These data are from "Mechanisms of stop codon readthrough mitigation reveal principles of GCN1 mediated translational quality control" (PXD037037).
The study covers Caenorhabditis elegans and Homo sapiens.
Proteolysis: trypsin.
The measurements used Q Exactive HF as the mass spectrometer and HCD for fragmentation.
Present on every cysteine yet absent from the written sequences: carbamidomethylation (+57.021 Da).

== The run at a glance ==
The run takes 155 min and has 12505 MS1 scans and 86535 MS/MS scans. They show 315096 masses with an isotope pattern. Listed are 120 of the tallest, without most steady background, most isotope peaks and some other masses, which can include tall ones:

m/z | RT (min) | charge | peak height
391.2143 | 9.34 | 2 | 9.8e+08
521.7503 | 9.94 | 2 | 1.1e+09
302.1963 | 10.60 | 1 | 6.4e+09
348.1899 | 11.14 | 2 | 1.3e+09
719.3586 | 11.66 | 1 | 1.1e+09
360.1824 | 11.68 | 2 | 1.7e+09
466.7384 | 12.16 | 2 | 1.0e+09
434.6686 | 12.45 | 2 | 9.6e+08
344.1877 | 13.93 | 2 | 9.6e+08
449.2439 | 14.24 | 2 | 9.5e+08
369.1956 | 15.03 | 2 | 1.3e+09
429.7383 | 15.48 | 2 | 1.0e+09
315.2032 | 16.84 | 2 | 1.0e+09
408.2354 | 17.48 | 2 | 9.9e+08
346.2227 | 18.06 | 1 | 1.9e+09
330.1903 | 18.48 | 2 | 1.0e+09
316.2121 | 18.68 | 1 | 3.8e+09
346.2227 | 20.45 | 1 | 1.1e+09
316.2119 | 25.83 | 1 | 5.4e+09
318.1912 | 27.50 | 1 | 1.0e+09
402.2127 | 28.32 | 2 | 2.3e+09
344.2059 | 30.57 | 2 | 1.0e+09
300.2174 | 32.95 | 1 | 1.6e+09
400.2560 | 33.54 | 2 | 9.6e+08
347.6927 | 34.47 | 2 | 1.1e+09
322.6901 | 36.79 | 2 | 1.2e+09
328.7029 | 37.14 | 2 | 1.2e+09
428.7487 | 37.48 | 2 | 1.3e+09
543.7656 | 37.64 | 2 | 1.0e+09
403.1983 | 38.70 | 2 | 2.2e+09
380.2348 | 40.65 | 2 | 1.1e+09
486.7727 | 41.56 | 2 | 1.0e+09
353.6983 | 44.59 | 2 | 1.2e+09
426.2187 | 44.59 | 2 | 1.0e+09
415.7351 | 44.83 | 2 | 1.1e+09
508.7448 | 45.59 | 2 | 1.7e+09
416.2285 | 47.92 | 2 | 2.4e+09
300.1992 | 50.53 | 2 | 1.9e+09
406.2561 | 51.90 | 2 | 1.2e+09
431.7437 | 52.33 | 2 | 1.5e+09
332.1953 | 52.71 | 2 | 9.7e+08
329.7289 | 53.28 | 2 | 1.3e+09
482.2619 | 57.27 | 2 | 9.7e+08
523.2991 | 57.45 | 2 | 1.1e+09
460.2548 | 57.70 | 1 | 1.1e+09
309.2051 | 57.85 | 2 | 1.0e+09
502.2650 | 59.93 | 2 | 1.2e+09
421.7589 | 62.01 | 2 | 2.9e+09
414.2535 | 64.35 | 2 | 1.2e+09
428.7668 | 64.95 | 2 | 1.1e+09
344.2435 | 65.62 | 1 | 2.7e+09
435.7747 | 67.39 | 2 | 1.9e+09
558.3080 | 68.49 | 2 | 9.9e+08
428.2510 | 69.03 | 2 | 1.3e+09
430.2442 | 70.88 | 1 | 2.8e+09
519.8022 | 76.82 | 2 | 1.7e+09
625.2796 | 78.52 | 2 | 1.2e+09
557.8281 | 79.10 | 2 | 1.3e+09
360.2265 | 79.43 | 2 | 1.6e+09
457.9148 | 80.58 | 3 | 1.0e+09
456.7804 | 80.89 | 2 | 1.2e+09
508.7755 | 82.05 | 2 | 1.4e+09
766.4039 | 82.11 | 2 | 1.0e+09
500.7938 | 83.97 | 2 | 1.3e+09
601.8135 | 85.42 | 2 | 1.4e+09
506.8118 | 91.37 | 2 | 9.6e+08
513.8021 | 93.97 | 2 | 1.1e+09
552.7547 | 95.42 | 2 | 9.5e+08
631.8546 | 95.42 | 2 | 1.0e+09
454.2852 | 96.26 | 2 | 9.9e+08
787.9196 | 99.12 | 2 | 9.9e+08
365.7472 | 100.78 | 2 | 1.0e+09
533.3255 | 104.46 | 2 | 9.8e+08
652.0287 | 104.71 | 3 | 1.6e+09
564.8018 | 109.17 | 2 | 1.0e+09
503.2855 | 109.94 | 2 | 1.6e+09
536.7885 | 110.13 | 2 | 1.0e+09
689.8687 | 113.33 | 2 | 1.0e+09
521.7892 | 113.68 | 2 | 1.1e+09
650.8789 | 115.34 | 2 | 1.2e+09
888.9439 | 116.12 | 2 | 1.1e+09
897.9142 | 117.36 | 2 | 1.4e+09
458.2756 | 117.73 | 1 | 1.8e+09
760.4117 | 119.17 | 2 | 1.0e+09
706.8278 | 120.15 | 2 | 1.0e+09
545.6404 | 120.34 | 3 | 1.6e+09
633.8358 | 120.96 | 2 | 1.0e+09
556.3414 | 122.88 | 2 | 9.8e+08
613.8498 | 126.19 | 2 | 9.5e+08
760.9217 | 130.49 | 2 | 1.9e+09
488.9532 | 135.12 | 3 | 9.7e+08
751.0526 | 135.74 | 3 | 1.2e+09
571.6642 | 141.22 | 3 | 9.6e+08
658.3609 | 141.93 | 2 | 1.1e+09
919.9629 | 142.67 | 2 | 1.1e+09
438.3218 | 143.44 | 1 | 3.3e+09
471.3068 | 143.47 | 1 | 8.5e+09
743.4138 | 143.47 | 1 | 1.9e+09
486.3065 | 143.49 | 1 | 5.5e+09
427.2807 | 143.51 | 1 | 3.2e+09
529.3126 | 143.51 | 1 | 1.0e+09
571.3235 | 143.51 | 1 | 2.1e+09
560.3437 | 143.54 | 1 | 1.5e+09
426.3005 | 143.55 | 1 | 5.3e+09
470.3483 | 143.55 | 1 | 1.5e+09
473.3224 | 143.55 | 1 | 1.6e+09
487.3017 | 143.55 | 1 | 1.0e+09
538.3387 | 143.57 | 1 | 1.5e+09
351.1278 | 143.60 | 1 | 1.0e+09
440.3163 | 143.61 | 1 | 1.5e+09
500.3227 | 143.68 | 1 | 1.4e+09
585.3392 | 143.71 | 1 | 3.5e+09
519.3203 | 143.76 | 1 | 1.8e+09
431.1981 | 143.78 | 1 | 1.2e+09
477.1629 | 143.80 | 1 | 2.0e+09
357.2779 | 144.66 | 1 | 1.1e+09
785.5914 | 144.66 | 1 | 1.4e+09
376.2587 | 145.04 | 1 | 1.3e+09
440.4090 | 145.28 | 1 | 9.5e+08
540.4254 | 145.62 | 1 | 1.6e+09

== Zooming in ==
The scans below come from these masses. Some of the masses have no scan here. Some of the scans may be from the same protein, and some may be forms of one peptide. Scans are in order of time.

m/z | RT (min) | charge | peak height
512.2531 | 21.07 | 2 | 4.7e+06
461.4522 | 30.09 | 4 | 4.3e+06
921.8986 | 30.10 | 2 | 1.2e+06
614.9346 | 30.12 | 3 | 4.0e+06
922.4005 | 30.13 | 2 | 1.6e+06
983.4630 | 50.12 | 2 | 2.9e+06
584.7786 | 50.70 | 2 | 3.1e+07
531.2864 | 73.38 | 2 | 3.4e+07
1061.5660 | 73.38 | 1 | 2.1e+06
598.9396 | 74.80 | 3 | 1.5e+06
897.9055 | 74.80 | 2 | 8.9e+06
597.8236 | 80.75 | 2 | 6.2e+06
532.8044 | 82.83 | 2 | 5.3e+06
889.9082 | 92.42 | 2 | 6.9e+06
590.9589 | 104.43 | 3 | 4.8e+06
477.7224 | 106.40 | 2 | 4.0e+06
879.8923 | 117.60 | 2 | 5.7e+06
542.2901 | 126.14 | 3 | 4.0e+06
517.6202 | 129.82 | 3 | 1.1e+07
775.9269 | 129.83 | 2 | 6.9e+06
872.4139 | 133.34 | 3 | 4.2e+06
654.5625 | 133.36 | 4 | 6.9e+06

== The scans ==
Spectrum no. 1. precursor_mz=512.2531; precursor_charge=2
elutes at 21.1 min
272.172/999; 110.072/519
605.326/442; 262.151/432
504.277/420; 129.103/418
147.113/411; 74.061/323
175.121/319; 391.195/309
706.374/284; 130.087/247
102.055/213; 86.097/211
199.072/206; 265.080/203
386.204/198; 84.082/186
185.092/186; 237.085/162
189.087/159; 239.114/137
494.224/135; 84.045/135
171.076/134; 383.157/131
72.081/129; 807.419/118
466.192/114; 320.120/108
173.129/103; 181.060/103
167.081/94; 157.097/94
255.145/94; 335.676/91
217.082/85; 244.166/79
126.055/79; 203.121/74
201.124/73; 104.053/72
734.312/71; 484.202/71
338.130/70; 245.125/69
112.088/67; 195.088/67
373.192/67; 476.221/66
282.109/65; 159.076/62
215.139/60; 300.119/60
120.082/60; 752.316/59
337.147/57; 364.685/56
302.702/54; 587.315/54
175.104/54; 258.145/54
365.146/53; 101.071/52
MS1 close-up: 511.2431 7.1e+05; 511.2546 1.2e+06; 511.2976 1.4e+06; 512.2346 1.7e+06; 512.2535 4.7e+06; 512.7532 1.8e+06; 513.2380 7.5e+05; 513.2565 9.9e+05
Call: ESTTTLESR - high
Source protein: Calcineurin-like phosphoesterase domain-containing protein (C41G11.1, Q3Y403)
Marked peaks: 74.061 (Imm-T), 84.045 (Imm-E-H2O), 86.097 (Imm-L/I), 102.055 (a1), 112.088 (Imm-R-NH3), 175.121 (y1), 189.087 (a2), 199.072 (b2-H2O), 217.082 (b2), 245.125 (y2-NH3), 262.151 (y2), 300.119 (b3-H2O), 391.195 (y3), 504.277 (y4), 587.315 (y5-H2O), 605.326 (y5), 706.374 (y6), 807.419 (y7)

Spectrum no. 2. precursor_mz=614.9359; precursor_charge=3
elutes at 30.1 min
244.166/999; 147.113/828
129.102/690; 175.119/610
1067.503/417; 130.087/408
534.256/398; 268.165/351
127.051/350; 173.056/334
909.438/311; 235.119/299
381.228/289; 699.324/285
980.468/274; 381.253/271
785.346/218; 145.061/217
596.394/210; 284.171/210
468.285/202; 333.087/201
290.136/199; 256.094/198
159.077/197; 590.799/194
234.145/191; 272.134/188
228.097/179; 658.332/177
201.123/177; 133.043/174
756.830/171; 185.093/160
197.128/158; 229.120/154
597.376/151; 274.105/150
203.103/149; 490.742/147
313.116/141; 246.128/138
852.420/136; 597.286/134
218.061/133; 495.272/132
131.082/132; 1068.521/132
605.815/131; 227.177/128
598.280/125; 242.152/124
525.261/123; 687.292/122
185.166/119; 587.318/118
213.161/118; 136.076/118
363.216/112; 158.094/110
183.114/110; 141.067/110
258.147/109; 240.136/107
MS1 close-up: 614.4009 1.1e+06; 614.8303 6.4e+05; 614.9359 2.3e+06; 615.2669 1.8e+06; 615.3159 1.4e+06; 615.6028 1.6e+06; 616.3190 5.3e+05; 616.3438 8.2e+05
Call: GDTGN(+0.98)GCLSAGGHYNPHK - fairly high
Source protein: Extracellular superoxide dismutase [Cu-Zn] (sod-4, P34461)
Marked peaks: 129.102 (y1-H2O), 130.087 (y1-NH3), 133.043 (Imm-C(cam)), 136.076 (Imm-Y), 145.061 (a2), 147.113 (y1), 173.056 (b2), 256.094 (b3-H2O), 274.105 (b3), 284.171 (y2), 313.116 (b4-H2O), 333.087 (int(N(+0.98)GC)), 363.216 (y3-H2O), 381.228 (y3), 490.742 (y9 2+), 495.272 (y4), 534.256 (y10 2+), 590.799 (y11 2+), 658.332 (y5), 699.324 (y13 2+), 756.830 (y14 2+), 785.346 (y15 2+), 852.420 (y7), 909.438 (y8), 980.468 (y9), 1067.503 (y10)

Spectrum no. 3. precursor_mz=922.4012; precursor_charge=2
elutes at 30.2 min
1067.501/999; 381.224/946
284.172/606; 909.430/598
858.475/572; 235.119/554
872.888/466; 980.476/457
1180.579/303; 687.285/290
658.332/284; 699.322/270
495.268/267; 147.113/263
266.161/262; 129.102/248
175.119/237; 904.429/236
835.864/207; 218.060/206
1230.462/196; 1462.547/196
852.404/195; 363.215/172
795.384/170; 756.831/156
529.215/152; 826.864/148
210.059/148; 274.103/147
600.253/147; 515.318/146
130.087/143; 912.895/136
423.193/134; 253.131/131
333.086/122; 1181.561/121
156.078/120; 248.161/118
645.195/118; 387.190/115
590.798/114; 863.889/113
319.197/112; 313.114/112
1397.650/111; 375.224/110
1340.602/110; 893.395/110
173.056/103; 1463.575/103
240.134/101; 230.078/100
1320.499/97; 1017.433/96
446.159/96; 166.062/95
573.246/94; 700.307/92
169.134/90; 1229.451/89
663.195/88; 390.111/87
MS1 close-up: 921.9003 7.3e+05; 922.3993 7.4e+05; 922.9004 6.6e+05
Call: GDTGN(+0.98)GCLSAGGHYNPHK with an M+1 precursor - fairly high
Source protein: Extracellular superoxide dismutase [Cu-Zn] (sod-4, P34461)
Marked peaks: 129.102 (y1-H2O), 130.087 (y1-NH3), 147.113 (y1), 173.056 (b2), 218.060 (int(GC)), 230.078 (int(GN(+0.98)G)), 235.119 (int(PH)), 266.161 (y2-H2O), 274.103 (b3), 284.172 (y2), 313.114 (b4-H2O), 333.086 (int(N(+0.98)GC)), 363.215 (y3-H2O), 381.224 (y3), 446.159 (b5), 495.268 (y4), 590.798 (y11 2+), 645.195 (b7-H2O), 658.332 (y5), 663.195 (b7), 699.322 (y13 2+), 756.831 (y14 2+), 795.384 (y6), 826.864 (y16-H2O 2+), 835.864 (y16 2+), 852.404 (y7), 893.395 (y17 2+), 909.430 (y8), 912.895 (precursor-H2O 2+), 980.476 (y9), 1067.501 (y10), 1180.579 (y11), 1340.602 (y12), 1397.650 (y13), 1462.547 (b15)

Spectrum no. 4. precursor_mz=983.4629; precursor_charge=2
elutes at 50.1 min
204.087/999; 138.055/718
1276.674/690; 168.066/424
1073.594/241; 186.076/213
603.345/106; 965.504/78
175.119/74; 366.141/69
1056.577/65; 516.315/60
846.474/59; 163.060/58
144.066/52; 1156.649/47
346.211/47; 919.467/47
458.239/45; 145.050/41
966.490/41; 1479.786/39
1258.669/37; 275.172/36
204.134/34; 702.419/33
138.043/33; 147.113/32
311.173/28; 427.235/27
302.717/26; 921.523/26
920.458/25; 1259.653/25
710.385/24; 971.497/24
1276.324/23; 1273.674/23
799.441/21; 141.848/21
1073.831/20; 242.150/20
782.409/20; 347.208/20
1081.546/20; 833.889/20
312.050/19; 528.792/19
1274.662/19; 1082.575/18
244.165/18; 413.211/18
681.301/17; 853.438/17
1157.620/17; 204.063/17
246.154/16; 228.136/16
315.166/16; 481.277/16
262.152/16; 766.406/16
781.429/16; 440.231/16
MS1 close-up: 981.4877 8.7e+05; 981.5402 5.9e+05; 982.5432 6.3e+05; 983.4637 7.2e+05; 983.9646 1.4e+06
Call: LN(+892.32)GSVSGLAAGK - fairly high
Source protein: Extracellular superoxide dismutase [Cu-Zn] (sod-4, P34461)
Marked peaks: 138.055 (ox HexNAc fragment), 144.066 (ox HexNAc fragment), 147.113 (y1), 168.066 (ox HexNAc-2H2O), 186.076 (ox HexNAc-H2O), 204.087 (ox HexNAc), 204.134 (y2), 228.136 (b2), 242.150 (int(GLA)), 275.172 (y3), 346.211 (y4), 366.141 (ox HexHexNAc), 516.315 (y6), 603.345 (y7), 702.419 (y8), 710.385 (b8-H2O), 781.429 (b9-H2O), 782.409 (b9-NH3), 799.441 (b9), 846.474 (y10), 853.438 (b10-NH3), 1073.594 (Y0), 1276.674 (Y1)

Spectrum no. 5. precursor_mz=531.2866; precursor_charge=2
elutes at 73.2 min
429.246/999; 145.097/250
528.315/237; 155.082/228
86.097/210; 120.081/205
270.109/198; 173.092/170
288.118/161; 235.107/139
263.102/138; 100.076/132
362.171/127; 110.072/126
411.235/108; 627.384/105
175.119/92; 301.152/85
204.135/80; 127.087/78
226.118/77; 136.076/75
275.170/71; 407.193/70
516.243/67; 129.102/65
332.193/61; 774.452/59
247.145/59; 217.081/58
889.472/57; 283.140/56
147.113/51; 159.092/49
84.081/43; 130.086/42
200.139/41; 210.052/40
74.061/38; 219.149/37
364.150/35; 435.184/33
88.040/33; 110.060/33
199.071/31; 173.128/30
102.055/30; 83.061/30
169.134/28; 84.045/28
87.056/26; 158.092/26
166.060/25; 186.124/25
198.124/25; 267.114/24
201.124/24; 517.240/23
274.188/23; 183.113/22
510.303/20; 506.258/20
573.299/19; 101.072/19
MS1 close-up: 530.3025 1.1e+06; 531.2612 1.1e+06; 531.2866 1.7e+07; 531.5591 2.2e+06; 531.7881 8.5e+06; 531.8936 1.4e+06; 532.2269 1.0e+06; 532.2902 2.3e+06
Call: ATDFVVPGAGK - high
Source protein: Isocitrate dehydrogenase [NADP] (idh-1, H9G2T4)
Marked peaks: 74.061 (Imm-T), 84.081 (Imm-K-NH3), 88.040 (Imm-D), 120.081 (Imm-F), 129.102 (y1-H2O), 130.086 (y1-NH3), 145.097 (a2), 147.113 (y1), 155.082 (b2-H2O), 173.092 (b2), 186.124 (y2-H2O), 199.071 (int(TD-H2O)), 204.135 (y2), 217.081 (int(TD)), 219.149 (int(FV-CO)), 226.118 (int(PGA)), 235.107 (int(DF-CO)), 247.145 (int(FV)), 263.102 (int(DF)), 270.109 (b3-H2O), 275.170 (y3), 283.140 (int(PGAG)), 288.118 (b3), 332.193 (y4), 362.171 (int(DFV)), 364.150 (int(TDF)), 407.193 (a4), 429.246 (y5), 435.184 (b4), 516.243 (b5-H2O), 528.315 (y6), 627.384 (y7), 774.452 (y8), 889.472 (y9)

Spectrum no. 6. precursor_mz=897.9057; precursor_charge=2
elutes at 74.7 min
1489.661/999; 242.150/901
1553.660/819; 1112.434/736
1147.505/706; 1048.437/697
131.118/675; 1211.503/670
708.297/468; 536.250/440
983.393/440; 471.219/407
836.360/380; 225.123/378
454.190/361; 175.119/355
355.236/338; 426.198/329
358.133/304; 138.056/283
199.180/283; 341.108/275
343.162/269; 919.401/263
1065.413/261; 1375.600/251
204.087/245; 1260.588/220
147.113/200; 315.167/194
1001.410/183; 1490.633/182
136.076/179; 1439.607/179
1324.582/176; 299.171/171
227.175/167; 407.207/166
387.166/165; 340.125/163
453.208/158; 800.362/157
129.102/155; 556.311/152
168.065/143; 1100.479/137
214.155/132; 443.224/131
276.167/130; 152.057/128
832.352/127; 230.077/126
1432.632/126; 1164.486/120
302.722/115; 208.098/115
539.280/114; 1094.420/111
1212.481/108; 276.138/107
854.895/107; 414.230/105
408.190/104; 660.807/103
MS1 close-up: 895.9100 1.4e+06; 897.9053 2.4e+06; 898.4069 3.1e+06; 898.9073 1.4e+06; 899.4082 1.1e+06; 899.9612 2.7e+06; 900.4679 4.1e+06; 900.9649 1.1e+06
Call: IQGGDIVEM(+15.99)QGDEMTR - high
Source protein: Isocitrate dehydrogenase [NADP] (idh-1, H9G2T4)
Marked peaks: 175.119 (y1), 214.155 (a2), 225.123 (b2-NH3), 230.077 (int(GGD)), 242.150 (b2), 276.167 (y2), 299.171 (b3), 343.162 (int(GGDI)), 358.133 (int(QGGD)), 407.207 (y3), 443.224 (a5), 453.208 (b5-H2O), 454.190 (b5-NH3), 471.219 (b5), 536.250 (y4), 708.297 (y6), 832.352 (y15-H2O 2+), 836.360 (y7), 983.393 (y8), 1048.437 (y9-CH4SO), 1094.420 (y9-H2O), 1112.434 (y9), 1147.505 (y10-CH4SO), 1211.503 (y10), 1260.588 (y11-CH4SO), 1324.582 (y11), 1432.632 (y13-CH4SO), 1439.607 (y12), 1489.661 (y14-CH4SO), 1553.660 (y14)

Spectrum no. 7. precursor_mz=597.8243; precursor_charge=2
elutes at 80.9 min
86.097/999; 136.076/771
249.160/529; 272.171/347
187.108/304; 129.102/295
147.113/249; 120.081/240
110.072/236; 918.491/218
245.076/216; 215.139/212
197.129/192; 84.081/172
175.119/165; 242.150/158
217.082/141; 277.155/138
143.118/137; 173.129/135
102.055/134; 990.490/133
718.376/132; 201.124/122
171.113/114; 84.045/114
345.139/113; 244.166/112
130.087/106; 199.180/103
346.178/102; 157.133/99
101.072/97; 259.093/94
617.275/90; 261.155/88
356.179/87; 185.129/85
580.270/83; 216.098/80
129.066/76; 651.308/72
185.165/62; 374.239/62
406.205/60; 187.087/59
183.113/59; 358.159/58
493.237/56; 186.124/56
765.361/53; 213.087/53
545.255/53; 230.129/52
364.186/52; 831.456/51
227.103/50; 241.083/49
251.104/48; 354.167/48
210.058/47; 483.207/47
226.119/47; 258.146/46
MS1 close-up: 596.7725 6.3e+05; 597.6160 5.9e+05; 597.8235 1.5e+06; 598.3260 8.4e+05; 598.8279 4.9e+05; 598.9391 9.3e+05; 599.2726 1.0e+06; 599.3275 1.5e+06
Call: LYSISQELNK - high
Source protein: Exocyst complex component 5 (sec-10, Q18406)
Marked peaks: 84.045 (Imm-E-H2O), 84.081 (Imm-K-NH3), 86.097 (Imm-L/I), 101.072 (Imm-Q), 102.055 (Imm-E), 129.102 (y1-H2O), 130.087 (y1-NH3), 136.076 (Imm-Y), 147.113 (y1), 249.160 (a2), 261.155 (y2), 277.155 (b2), 345.139 (int(SQE)), 346.178 (b3-H2O), 364.186 (b3), 374.239 (y3), 718.376 (y6), 831.456 (y7), 918.491 (y8)

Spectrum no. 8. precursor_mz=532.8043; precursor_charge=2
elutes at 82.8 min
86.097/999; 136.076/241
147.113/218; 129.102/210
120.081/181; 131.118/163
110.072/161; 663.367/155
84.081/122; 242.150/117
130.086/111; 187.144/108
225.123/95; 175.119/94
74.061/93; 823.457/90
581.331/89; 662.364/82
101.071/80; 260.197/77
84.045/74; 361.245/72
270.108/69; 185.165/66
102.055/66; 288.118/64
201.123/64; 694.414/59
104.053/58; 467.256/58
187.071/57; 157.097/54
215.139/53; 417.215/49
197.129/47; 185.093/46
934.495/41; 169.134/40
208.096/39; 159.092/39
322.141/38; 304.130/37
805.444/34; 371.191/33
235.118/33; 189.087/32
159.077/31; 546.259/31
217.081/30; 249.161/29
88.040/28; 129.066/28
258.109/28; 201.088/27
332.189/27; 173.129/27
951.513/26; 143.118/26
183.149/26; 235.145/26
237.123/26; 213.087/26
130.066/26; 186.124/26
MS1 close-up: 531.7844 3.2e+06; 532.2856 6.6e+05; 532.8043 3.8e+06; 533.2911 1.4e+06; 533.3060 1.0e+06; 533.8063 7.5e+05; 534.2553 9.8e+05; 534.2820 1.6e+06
Call: IQELGYTLK - high
Source protein: Phosphoethanolamine N-methyltransferase 1 (pmt-1, Q23552)
Marked peaks: 74.061 (Imm-T), 84.045 (Imm-E-H2O), 84.081 (Imm-K-NH3), 86.097 (Imm-L/I), 101.071 (Imm-Q), 102.055 (Imm-E), 129.102 (y1-H2O), 130.086 (y1-NH3), 136.076 (Imm-Y), 147.113 (y1), 187.144 (int(TL-CO)), 197.129 (int(TL-H2O)), 215.139 (int(TL)), 225.123 (b2-NH3), 242.150 (b2), 258.109 (int(QE)), 260.197 (y2), 304.130 (int(GYT-H2O)), 322.141 (int(GYT)), 361.245 (y3), 371.191 (b3), 581.331 (y5), 694.414 (y6), 805.444 (y7-H2O), 823.457 (y7), 934.495 (y8-NH3), 951.513 (y8)

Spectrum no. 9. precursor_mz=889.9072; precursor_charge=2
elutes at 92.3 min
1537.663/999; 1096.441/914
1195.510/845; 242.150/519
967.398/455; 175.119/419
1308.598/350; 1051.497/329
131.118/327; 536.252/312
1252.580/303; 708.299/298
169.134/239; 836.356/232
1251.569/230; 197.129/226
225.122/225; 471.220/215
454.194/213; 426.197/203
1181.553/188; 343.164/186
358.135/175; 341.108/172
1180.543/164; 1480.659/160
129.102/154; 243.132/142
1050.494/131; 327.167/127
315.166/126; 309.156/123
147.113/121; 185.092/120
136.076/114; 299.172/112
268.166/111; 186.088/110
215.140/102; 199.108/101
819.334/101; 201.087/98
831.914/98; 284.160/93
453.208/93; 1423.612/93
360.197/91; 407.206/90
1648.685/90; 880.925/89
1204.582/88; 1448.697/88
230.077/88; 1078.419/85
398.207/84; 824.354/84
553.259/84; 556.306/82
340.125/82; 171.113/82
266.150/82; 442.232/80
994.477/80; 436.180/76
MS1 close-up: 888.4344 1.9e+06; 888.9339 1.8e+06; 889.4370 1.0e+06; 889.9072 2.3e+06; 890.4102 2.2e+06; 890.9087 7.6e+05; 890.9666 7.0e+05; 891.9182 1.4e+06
Compared with scan 6, this peptide measures about 16.00 Da lighter. The peaks in common include scan 6's b2, b3, b5, y1, y3, y4, y6 and y7. Shifted by that mass: scan 6's y8 to 967.398, y9 to 1096.441, y10 to 1195.510, y11 to 1308.598, y12 to 1423.612.
Call: IQGGDIVEMQGDEMTR - high
Source protein: Isocitrate dehydrogenase [NADP] (idh-1, H9G2T4)
Marked peaks: 175.119 (y1), 186.088 (int(QG)), 225.122 (b2-NH3), 230.077 (int(GGD)), 242.150 (b2), 299.172 (b3), 343.164 (int(GGDI)), 358.135 (int(QGGD)), 407.206 (y3), 453.208 (b5-H2O), 454.194 (b5-NH3), 471.220 (b5), 536.252 (y4), 708.299 (y6), 819.334 (y7-NH3), 824.354 (y15-H2O 2+), 836.356 (y7), 967.398 (y8), 1096.441 (y9), 1195.510 (y10), 1308.598 (y11), 1423.612 (y12), 1537.663 (y14), 1648.685 (y15-NH3)

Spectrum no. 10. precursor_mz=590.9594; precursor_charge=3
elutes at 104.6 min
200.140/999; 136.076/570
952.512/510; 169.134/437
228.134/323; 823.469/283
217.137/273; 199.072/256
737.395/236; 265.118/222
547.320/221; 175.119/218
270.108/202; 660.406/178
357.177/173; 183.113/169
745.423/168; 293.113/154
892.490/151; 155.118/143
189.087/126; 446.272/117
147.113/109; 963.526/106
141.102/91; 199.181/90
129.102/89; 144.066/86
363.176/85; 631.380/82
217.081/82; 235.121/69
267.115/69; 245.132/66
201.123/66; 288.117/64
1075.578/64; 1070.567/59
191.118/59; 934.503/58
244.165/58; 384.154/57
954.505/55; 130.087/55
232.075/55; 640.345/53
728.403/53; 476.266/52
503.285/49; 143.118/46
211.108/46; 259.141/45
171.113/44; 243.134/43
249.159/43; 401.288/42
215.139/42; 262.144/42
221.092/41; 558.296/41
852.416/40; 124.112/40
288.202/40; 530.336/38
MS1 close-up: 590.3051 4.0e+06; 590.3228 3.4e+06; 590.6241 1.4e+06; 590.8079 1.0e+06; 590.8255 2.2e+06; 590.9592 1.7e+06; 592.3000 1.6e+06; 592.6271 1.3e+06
Call: LMYEYGYLPHQIDK with an M+1 precursor - fairly high
Source protein: Enoyl-CoA Hydratase (ech-9, O17762)
Marked peaks: 129.102 (y1-H2O), 130.087 (y1-NH3), 136.076 (Imm-Y), 147.113 (y1), 217.137 (a2), 245.132 (b2), 262.144 (y2), 503.285 (y4), 640.345 (y5), 737.395 (y6), 1070.567 (y9)

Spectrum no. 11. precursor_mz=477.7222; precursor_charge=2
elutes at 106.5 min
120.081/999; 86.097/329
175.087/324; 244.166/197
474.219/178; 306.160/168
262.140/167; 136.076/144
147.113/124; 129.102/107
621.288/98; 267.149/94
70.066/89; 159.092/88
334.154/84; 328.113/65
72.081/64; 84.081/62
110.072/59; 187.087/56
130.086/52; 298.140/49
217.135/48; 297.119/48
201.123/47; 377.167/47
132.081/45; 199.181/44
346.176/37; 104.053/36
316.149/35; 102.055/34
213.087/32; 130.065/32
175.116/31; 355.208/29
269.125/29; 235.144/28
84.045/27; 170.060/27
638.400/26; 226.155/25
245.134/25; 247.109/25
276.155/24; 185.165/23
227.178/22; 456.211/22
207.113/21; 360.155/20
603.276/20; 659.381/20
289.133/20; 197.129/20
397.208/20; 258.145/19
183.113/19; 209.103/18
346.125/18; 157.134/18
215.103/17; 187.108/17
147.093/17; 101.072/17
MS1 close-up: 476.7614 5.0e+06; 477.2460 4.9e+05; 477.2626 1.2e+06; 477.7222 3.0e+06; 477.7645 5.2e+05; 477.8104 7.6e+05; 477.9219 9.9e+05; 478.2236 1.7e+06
Call: FWFPDDK - high
Source protein: BPTI/Kunitz inhibitor domain-containing protein (pugs-6, Q7YWV0)
Marked peaks: 70.066 (Imm-P), 84.081 (Imm-K-NH3), 120.081 (Imm-F), 129.102 (y1-H2O), 130.086 (y1-NH3), 147.113 (y1), 159.092 (Imm-W), 213.087 (int(PD)), 262.140 (y2), 306.160 (a2), 328.113 (int(PDD)), 334.154 (b2), 360.155 (int(FPD)), 377.167 (y3), 456.211 (y4-H2O), 474.219 (y4), 603.276 (y5-H2O), 621.288 (y5)

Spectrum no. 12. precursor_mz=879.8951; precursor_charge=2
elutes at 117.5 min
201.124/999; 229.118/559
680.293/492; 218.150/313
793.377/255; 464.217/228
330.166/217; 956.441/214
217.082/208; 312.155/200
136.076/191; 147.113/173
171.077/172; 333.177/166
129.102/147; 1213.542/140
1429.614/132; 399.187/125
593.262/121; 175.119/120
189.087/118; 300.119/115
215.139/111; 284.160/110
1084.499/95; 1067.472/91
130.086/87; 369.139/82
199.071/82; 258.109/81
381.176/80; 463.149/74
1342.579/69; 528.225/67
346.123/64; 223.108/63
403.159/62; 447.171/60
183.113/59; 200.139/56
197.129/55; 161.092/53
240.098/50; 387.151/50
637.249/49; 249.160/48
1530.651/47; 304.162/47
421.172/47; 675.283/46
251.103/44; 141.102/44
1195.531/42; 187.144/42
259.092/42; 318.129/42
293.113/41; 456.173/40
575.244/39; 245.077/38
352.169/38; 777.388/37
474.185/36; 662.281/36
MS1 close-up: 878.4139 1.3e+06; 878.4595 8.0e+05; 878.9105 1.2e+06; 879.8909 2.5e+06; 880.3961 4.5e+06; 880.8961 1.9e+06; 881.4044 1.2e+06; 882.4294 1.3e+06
Call: DLTSEEQYISEMDAK - high
Source protein: Probable ATP-citrate synthase (acly-1, P53585)
Marked peaks: 129.102 (y1-H2O), 130.086 (y1-NH3), 136.076 (Imm-Y), 147.113 (y1), 161.092 (int(TS-CO)), 171.077 (int(TS-H2O)), 187.144 (int(LT-CO)), 189.087 (int(TS)), 197.129 (int(LT-H2O)), 199.071 (int(SE-H2O)), 200.139 (y2-H2O), 201.124 (a2), 215.139 (int(LT)), 217.082 (int(SE)), 218.150 (y2), 229.118 (b2), 240.098 (int(EQ-H2O)), 258.109 (int(EQ)), 259.092 (int(EE)), 300.119 (int(TSE-H2O)), 312.155 (b3-H2O), 318.129 (int(TSE)), 330.166 (b3), 333.177 (y3), 346.123 (int(SEE)), 369.139 (int(EEQ-H2O)), 387.151 (int(EEQ)), 399.187 (b4-H2O), 403.159 (int(EQY-H2O)), 421.172 (int(EQY)), 447.171 (int(TSEE)), 463.149 (int(SEMD)), 464.217 (y4), 474.185 (int(SEEQ)), 528.225 (b5-H2O), 575.244 (y5-H2O), 593.262 (y5), 662.281 (y6-H2O), 675.283 (b6), 680.293 (y6), 793.377 (y7), 956.441 (y8), 1067.472 (y9-NH3), 1084.499 (y9), 1195.531 (y10-H2O), 1213.542 (y10), 1342.579 (y11), 1429.614 (y12), 1530.651 (y13)

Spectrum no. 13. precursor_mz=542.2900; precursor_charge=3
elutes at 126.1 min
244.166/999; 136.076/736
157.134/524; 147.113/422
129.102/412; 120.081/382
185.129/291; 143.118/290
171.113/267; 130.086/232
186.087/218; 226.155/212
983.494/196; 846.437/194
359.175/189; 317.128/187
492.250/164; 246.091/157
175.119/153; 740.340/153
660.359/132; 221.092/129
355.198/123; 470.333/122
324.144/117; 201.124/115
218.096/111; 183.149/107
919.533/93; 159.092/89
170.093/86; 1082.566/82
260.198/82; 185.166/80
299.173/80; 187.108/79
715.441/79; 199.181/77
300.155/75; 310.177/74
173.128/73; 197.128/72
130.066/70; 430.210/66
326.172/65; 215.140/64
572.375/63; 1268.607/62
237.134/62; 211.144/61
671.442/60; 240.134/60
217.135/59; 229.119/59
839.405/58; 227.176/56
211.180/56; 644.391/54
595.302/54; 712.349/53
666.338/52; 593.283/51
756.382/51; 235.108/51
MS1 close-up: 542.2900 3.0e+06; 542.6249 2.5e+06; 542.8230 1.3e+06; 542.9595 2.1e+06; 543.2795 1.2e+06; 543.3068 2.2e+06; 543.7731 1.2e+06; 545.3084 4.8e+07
Call: IANMLVHWSSLEPK - high
Source protein: Enoyl-CoA Hydratase (ech-9, O17762)
Marked peaks: 129.102 (y1-H2O), 130.086 (y1-NH3), 147.113 (y1), 157.134 (a2), 159.092 (Imm-W), 185.129 (b2), 187.108 (y3 2+), 226.155 (y2-H2O), 244.166 (y2), 299.173 (b3), 317.128 (int(ANM)), 355.198 (y3-H2O), 359.175 (int(NML)), 430.210 (b4), 492.250 (y8 2+), 660.359 (y6), 712.349 (y12-NH3 2+), 756.382 (y13 2+), 846.437 (y7), 983.494 (y8), 1082.566 (y9)

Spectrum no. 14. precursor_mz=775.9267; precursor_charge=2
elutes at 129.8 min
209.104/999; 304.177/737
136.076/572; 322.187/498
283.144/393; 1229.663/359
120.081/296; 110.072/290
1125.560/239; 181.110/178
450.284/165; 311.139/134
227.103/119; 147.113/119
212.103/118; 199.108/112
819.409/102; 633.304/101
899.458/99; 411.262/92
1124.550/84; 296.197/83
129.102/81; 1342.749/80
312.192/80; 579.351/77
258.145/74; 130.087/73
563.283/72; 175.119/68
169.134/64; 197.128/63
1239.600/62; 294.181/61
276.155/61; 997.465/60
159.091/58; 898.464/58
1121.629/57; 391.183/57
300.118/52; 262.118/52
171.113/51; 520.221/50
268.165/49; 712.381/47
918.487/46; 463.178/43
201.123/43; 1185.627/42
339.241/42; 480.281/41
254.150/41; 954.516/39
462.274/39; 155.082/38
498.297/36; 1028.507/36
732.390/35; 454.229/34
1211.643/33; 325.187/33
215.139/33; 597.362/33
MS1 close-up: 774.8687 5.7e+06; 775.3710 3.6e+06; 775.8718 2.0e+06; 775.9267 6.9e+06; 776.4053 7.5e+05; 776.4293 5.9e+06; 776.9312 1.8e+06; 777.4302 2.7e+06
Call: HAIPTLVSVLEDEK - high
Source protein: Deoxyhypusine hydroxylase (dohh-1, Q17949)
Marked peaks: 110.072 (Imm-H), 129.102 (y1-H2O), 130.087 (y1-NH3), 147.113 (y1), 171.113 (int(PT-CO)), 181.110 (a2), 197.128 (int(TL-H2O)), 199.108 (int(PT)), 209.104 (b2), 215.139 (int(TL)), 258.145 (y2-H2O), 276.155 (y2), 294.181 (int(IPT-H2O)), 304.177 (b3-H2O), 312.192 (int(IPT)), 322.187 (b3), 391.183 (y3), 411.262 (int(PTLV)), 520.221 (y4), 597.362 (int(PTLVSV)), 633.304 (y5), 819.409 (y7), 918.487 (y8), 1211.643 (y11-H2O), 1229.663 (y11), 1342.749 (y12)
Likely also present: YFNPEWFDFRK [z=2] - 311.139 (b2), 450.284 (y3), 712.381 (y5), 898.464 (y6), 1124.550 (y8)

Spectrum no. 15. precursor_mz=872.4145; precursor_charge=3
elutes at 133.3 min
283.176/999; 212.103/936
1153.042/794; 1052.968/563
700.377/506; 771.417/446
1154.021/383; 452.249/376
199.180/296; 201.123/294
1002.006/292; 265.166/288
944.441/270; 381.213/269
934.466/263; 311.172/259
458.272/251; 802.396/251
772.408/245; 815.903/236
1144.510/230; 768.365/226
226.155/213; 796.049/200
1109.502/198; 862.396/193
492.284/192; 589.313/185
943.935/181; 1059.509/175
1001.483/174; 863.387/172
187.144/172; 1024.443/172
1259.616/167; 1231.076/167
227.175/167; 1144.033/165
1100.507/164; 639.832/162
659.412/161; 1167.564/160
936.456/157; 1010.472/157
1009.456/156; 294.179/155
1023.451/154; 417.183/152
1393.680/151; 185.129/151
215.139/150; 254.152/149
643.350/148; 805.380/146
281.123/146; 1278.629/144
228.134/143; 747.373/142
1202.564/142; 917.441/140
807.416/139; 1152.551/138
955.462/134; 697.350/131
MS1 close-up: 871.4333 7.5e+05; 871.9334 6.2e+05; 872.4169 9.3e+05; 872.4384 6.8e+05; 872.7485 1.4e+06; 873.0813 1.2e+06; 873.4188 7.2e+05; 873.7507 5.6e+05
Call: GPGVSLSMYNTDDSIRDFAHASFK - high
Source protein: Isocitrate dehydrogenase [NADP] (idh-1, H9G2T4)
Marked peaks: 212.103 (b3), 254.152 (int(PGV)), 283.176 (a4), 294.179 (y2), 311.172 (b4), 381.213 (y3), 452.249 (y4), 589.313 (y5), 639.832 (y11 2+), 697.350 (y12 2+), 805.380 (y14 2+), 807.416 (y7), 862.396 (y15 2+), 943.935 (y16 2+), 944.441 (y16 2+ iso1), 1009.456 (y17 2+), 1052.968 (y18 2+), 1100.507 (y19-H2O 2+), 1109.502 (y19 2+), 1144.033 (y20-H2O 2+), 1144.510 (y20-NH3 2+), 1153.042 (y20 2+), 1202.564 (y21 2+), 1231.076 (y22 2+), 1393.680 (y12)

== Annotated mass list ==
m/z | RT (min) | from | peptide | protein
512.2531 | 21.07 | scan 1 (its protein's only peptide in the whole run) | ESTTTLESR | C41G11.1 (rests on one peptide)
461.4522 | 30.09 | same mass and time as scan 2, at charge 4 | GDTGN(+0.98)GCLSAGGHYNPHK | sod-4
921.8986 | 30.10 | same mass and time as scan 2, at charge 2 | GDTGN(+0.98)GCLSAGGHYNPHK | sod-4
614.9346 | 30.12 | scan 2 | GDTGN(+0.98)GCLSAGGHYNPHK | sod-4
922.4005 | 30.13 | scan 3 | GDTGN(+0.98)GCLSAGGHYNPHK with an M+1 precursor | sod-4
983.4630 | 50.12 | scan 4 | LN(+892.32)GSVSGLAAGK | sod-4
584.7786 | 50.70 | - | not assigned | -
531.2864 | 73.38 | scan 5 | ATDFVVPGAGK | idh-1
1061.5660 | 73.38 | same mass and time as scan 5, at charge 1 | ATDFVVPGAGK | idh-1
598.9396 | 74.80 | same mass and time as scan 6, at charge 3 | IQGGDIVEM(+15.99)QGDEMTR | idh-1
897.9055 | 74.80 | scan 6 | IQGGDIVEM(+15.99)QGDEMTR | idh-1
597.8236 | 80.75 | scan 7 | LYSISQELNK | sec-10
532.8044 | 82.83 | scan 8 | IQELGYTLK | pmt-1
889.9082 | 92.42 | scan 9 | IQGGDIVEMQGDEMTR | idh-1
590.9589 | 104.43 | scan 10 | LMYEYGYLPHQIDK with an M+1 precursor | ech-9
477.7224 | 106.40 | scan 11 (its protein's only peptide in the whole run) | FWFPDDK | pugs-6 (rests on one peptide)
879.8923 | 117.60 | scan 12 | DLTSEEQYISEMDAK | acly-1
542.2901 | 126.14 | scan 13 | IANMLVHWSSLEPK | ech-9
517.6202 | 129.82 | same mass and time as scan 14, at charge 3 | HAIPTLVSVLEDEK | dohh-1
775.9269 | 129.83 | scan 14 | HAIPTLVSVLEDEK | dohh-1
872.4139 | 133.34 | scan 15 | GPGVSLSMYNTDDSIRDFAHASFK | idh-1
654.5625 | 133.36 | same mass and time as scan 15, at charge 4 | GPGVSLSMYNTDDSIRDFAHASFK | idh-1

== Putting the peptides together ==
- Scans 2, 3 and 4: 2 peptides of Extracellular superoxide dismutase [Cu-Zn] (sod-4, P34461). These scans cover residues 55-66 and 75-92 of its 221 residues.
- Scans 5, 6, 9 and 15: 3 peptides of Isocitrate dehydrogenase [NADP] (idh-1, H9G2T4). These scans cover residues 29-44, 165-175 and 198-221 of its 435 residues.
- Scans 10 and 13: 2 peptides of Enoyl-CoA Hydratase (ech-9, O17762). These scans cover residues 236-249 and 399-412 of its 434 residues.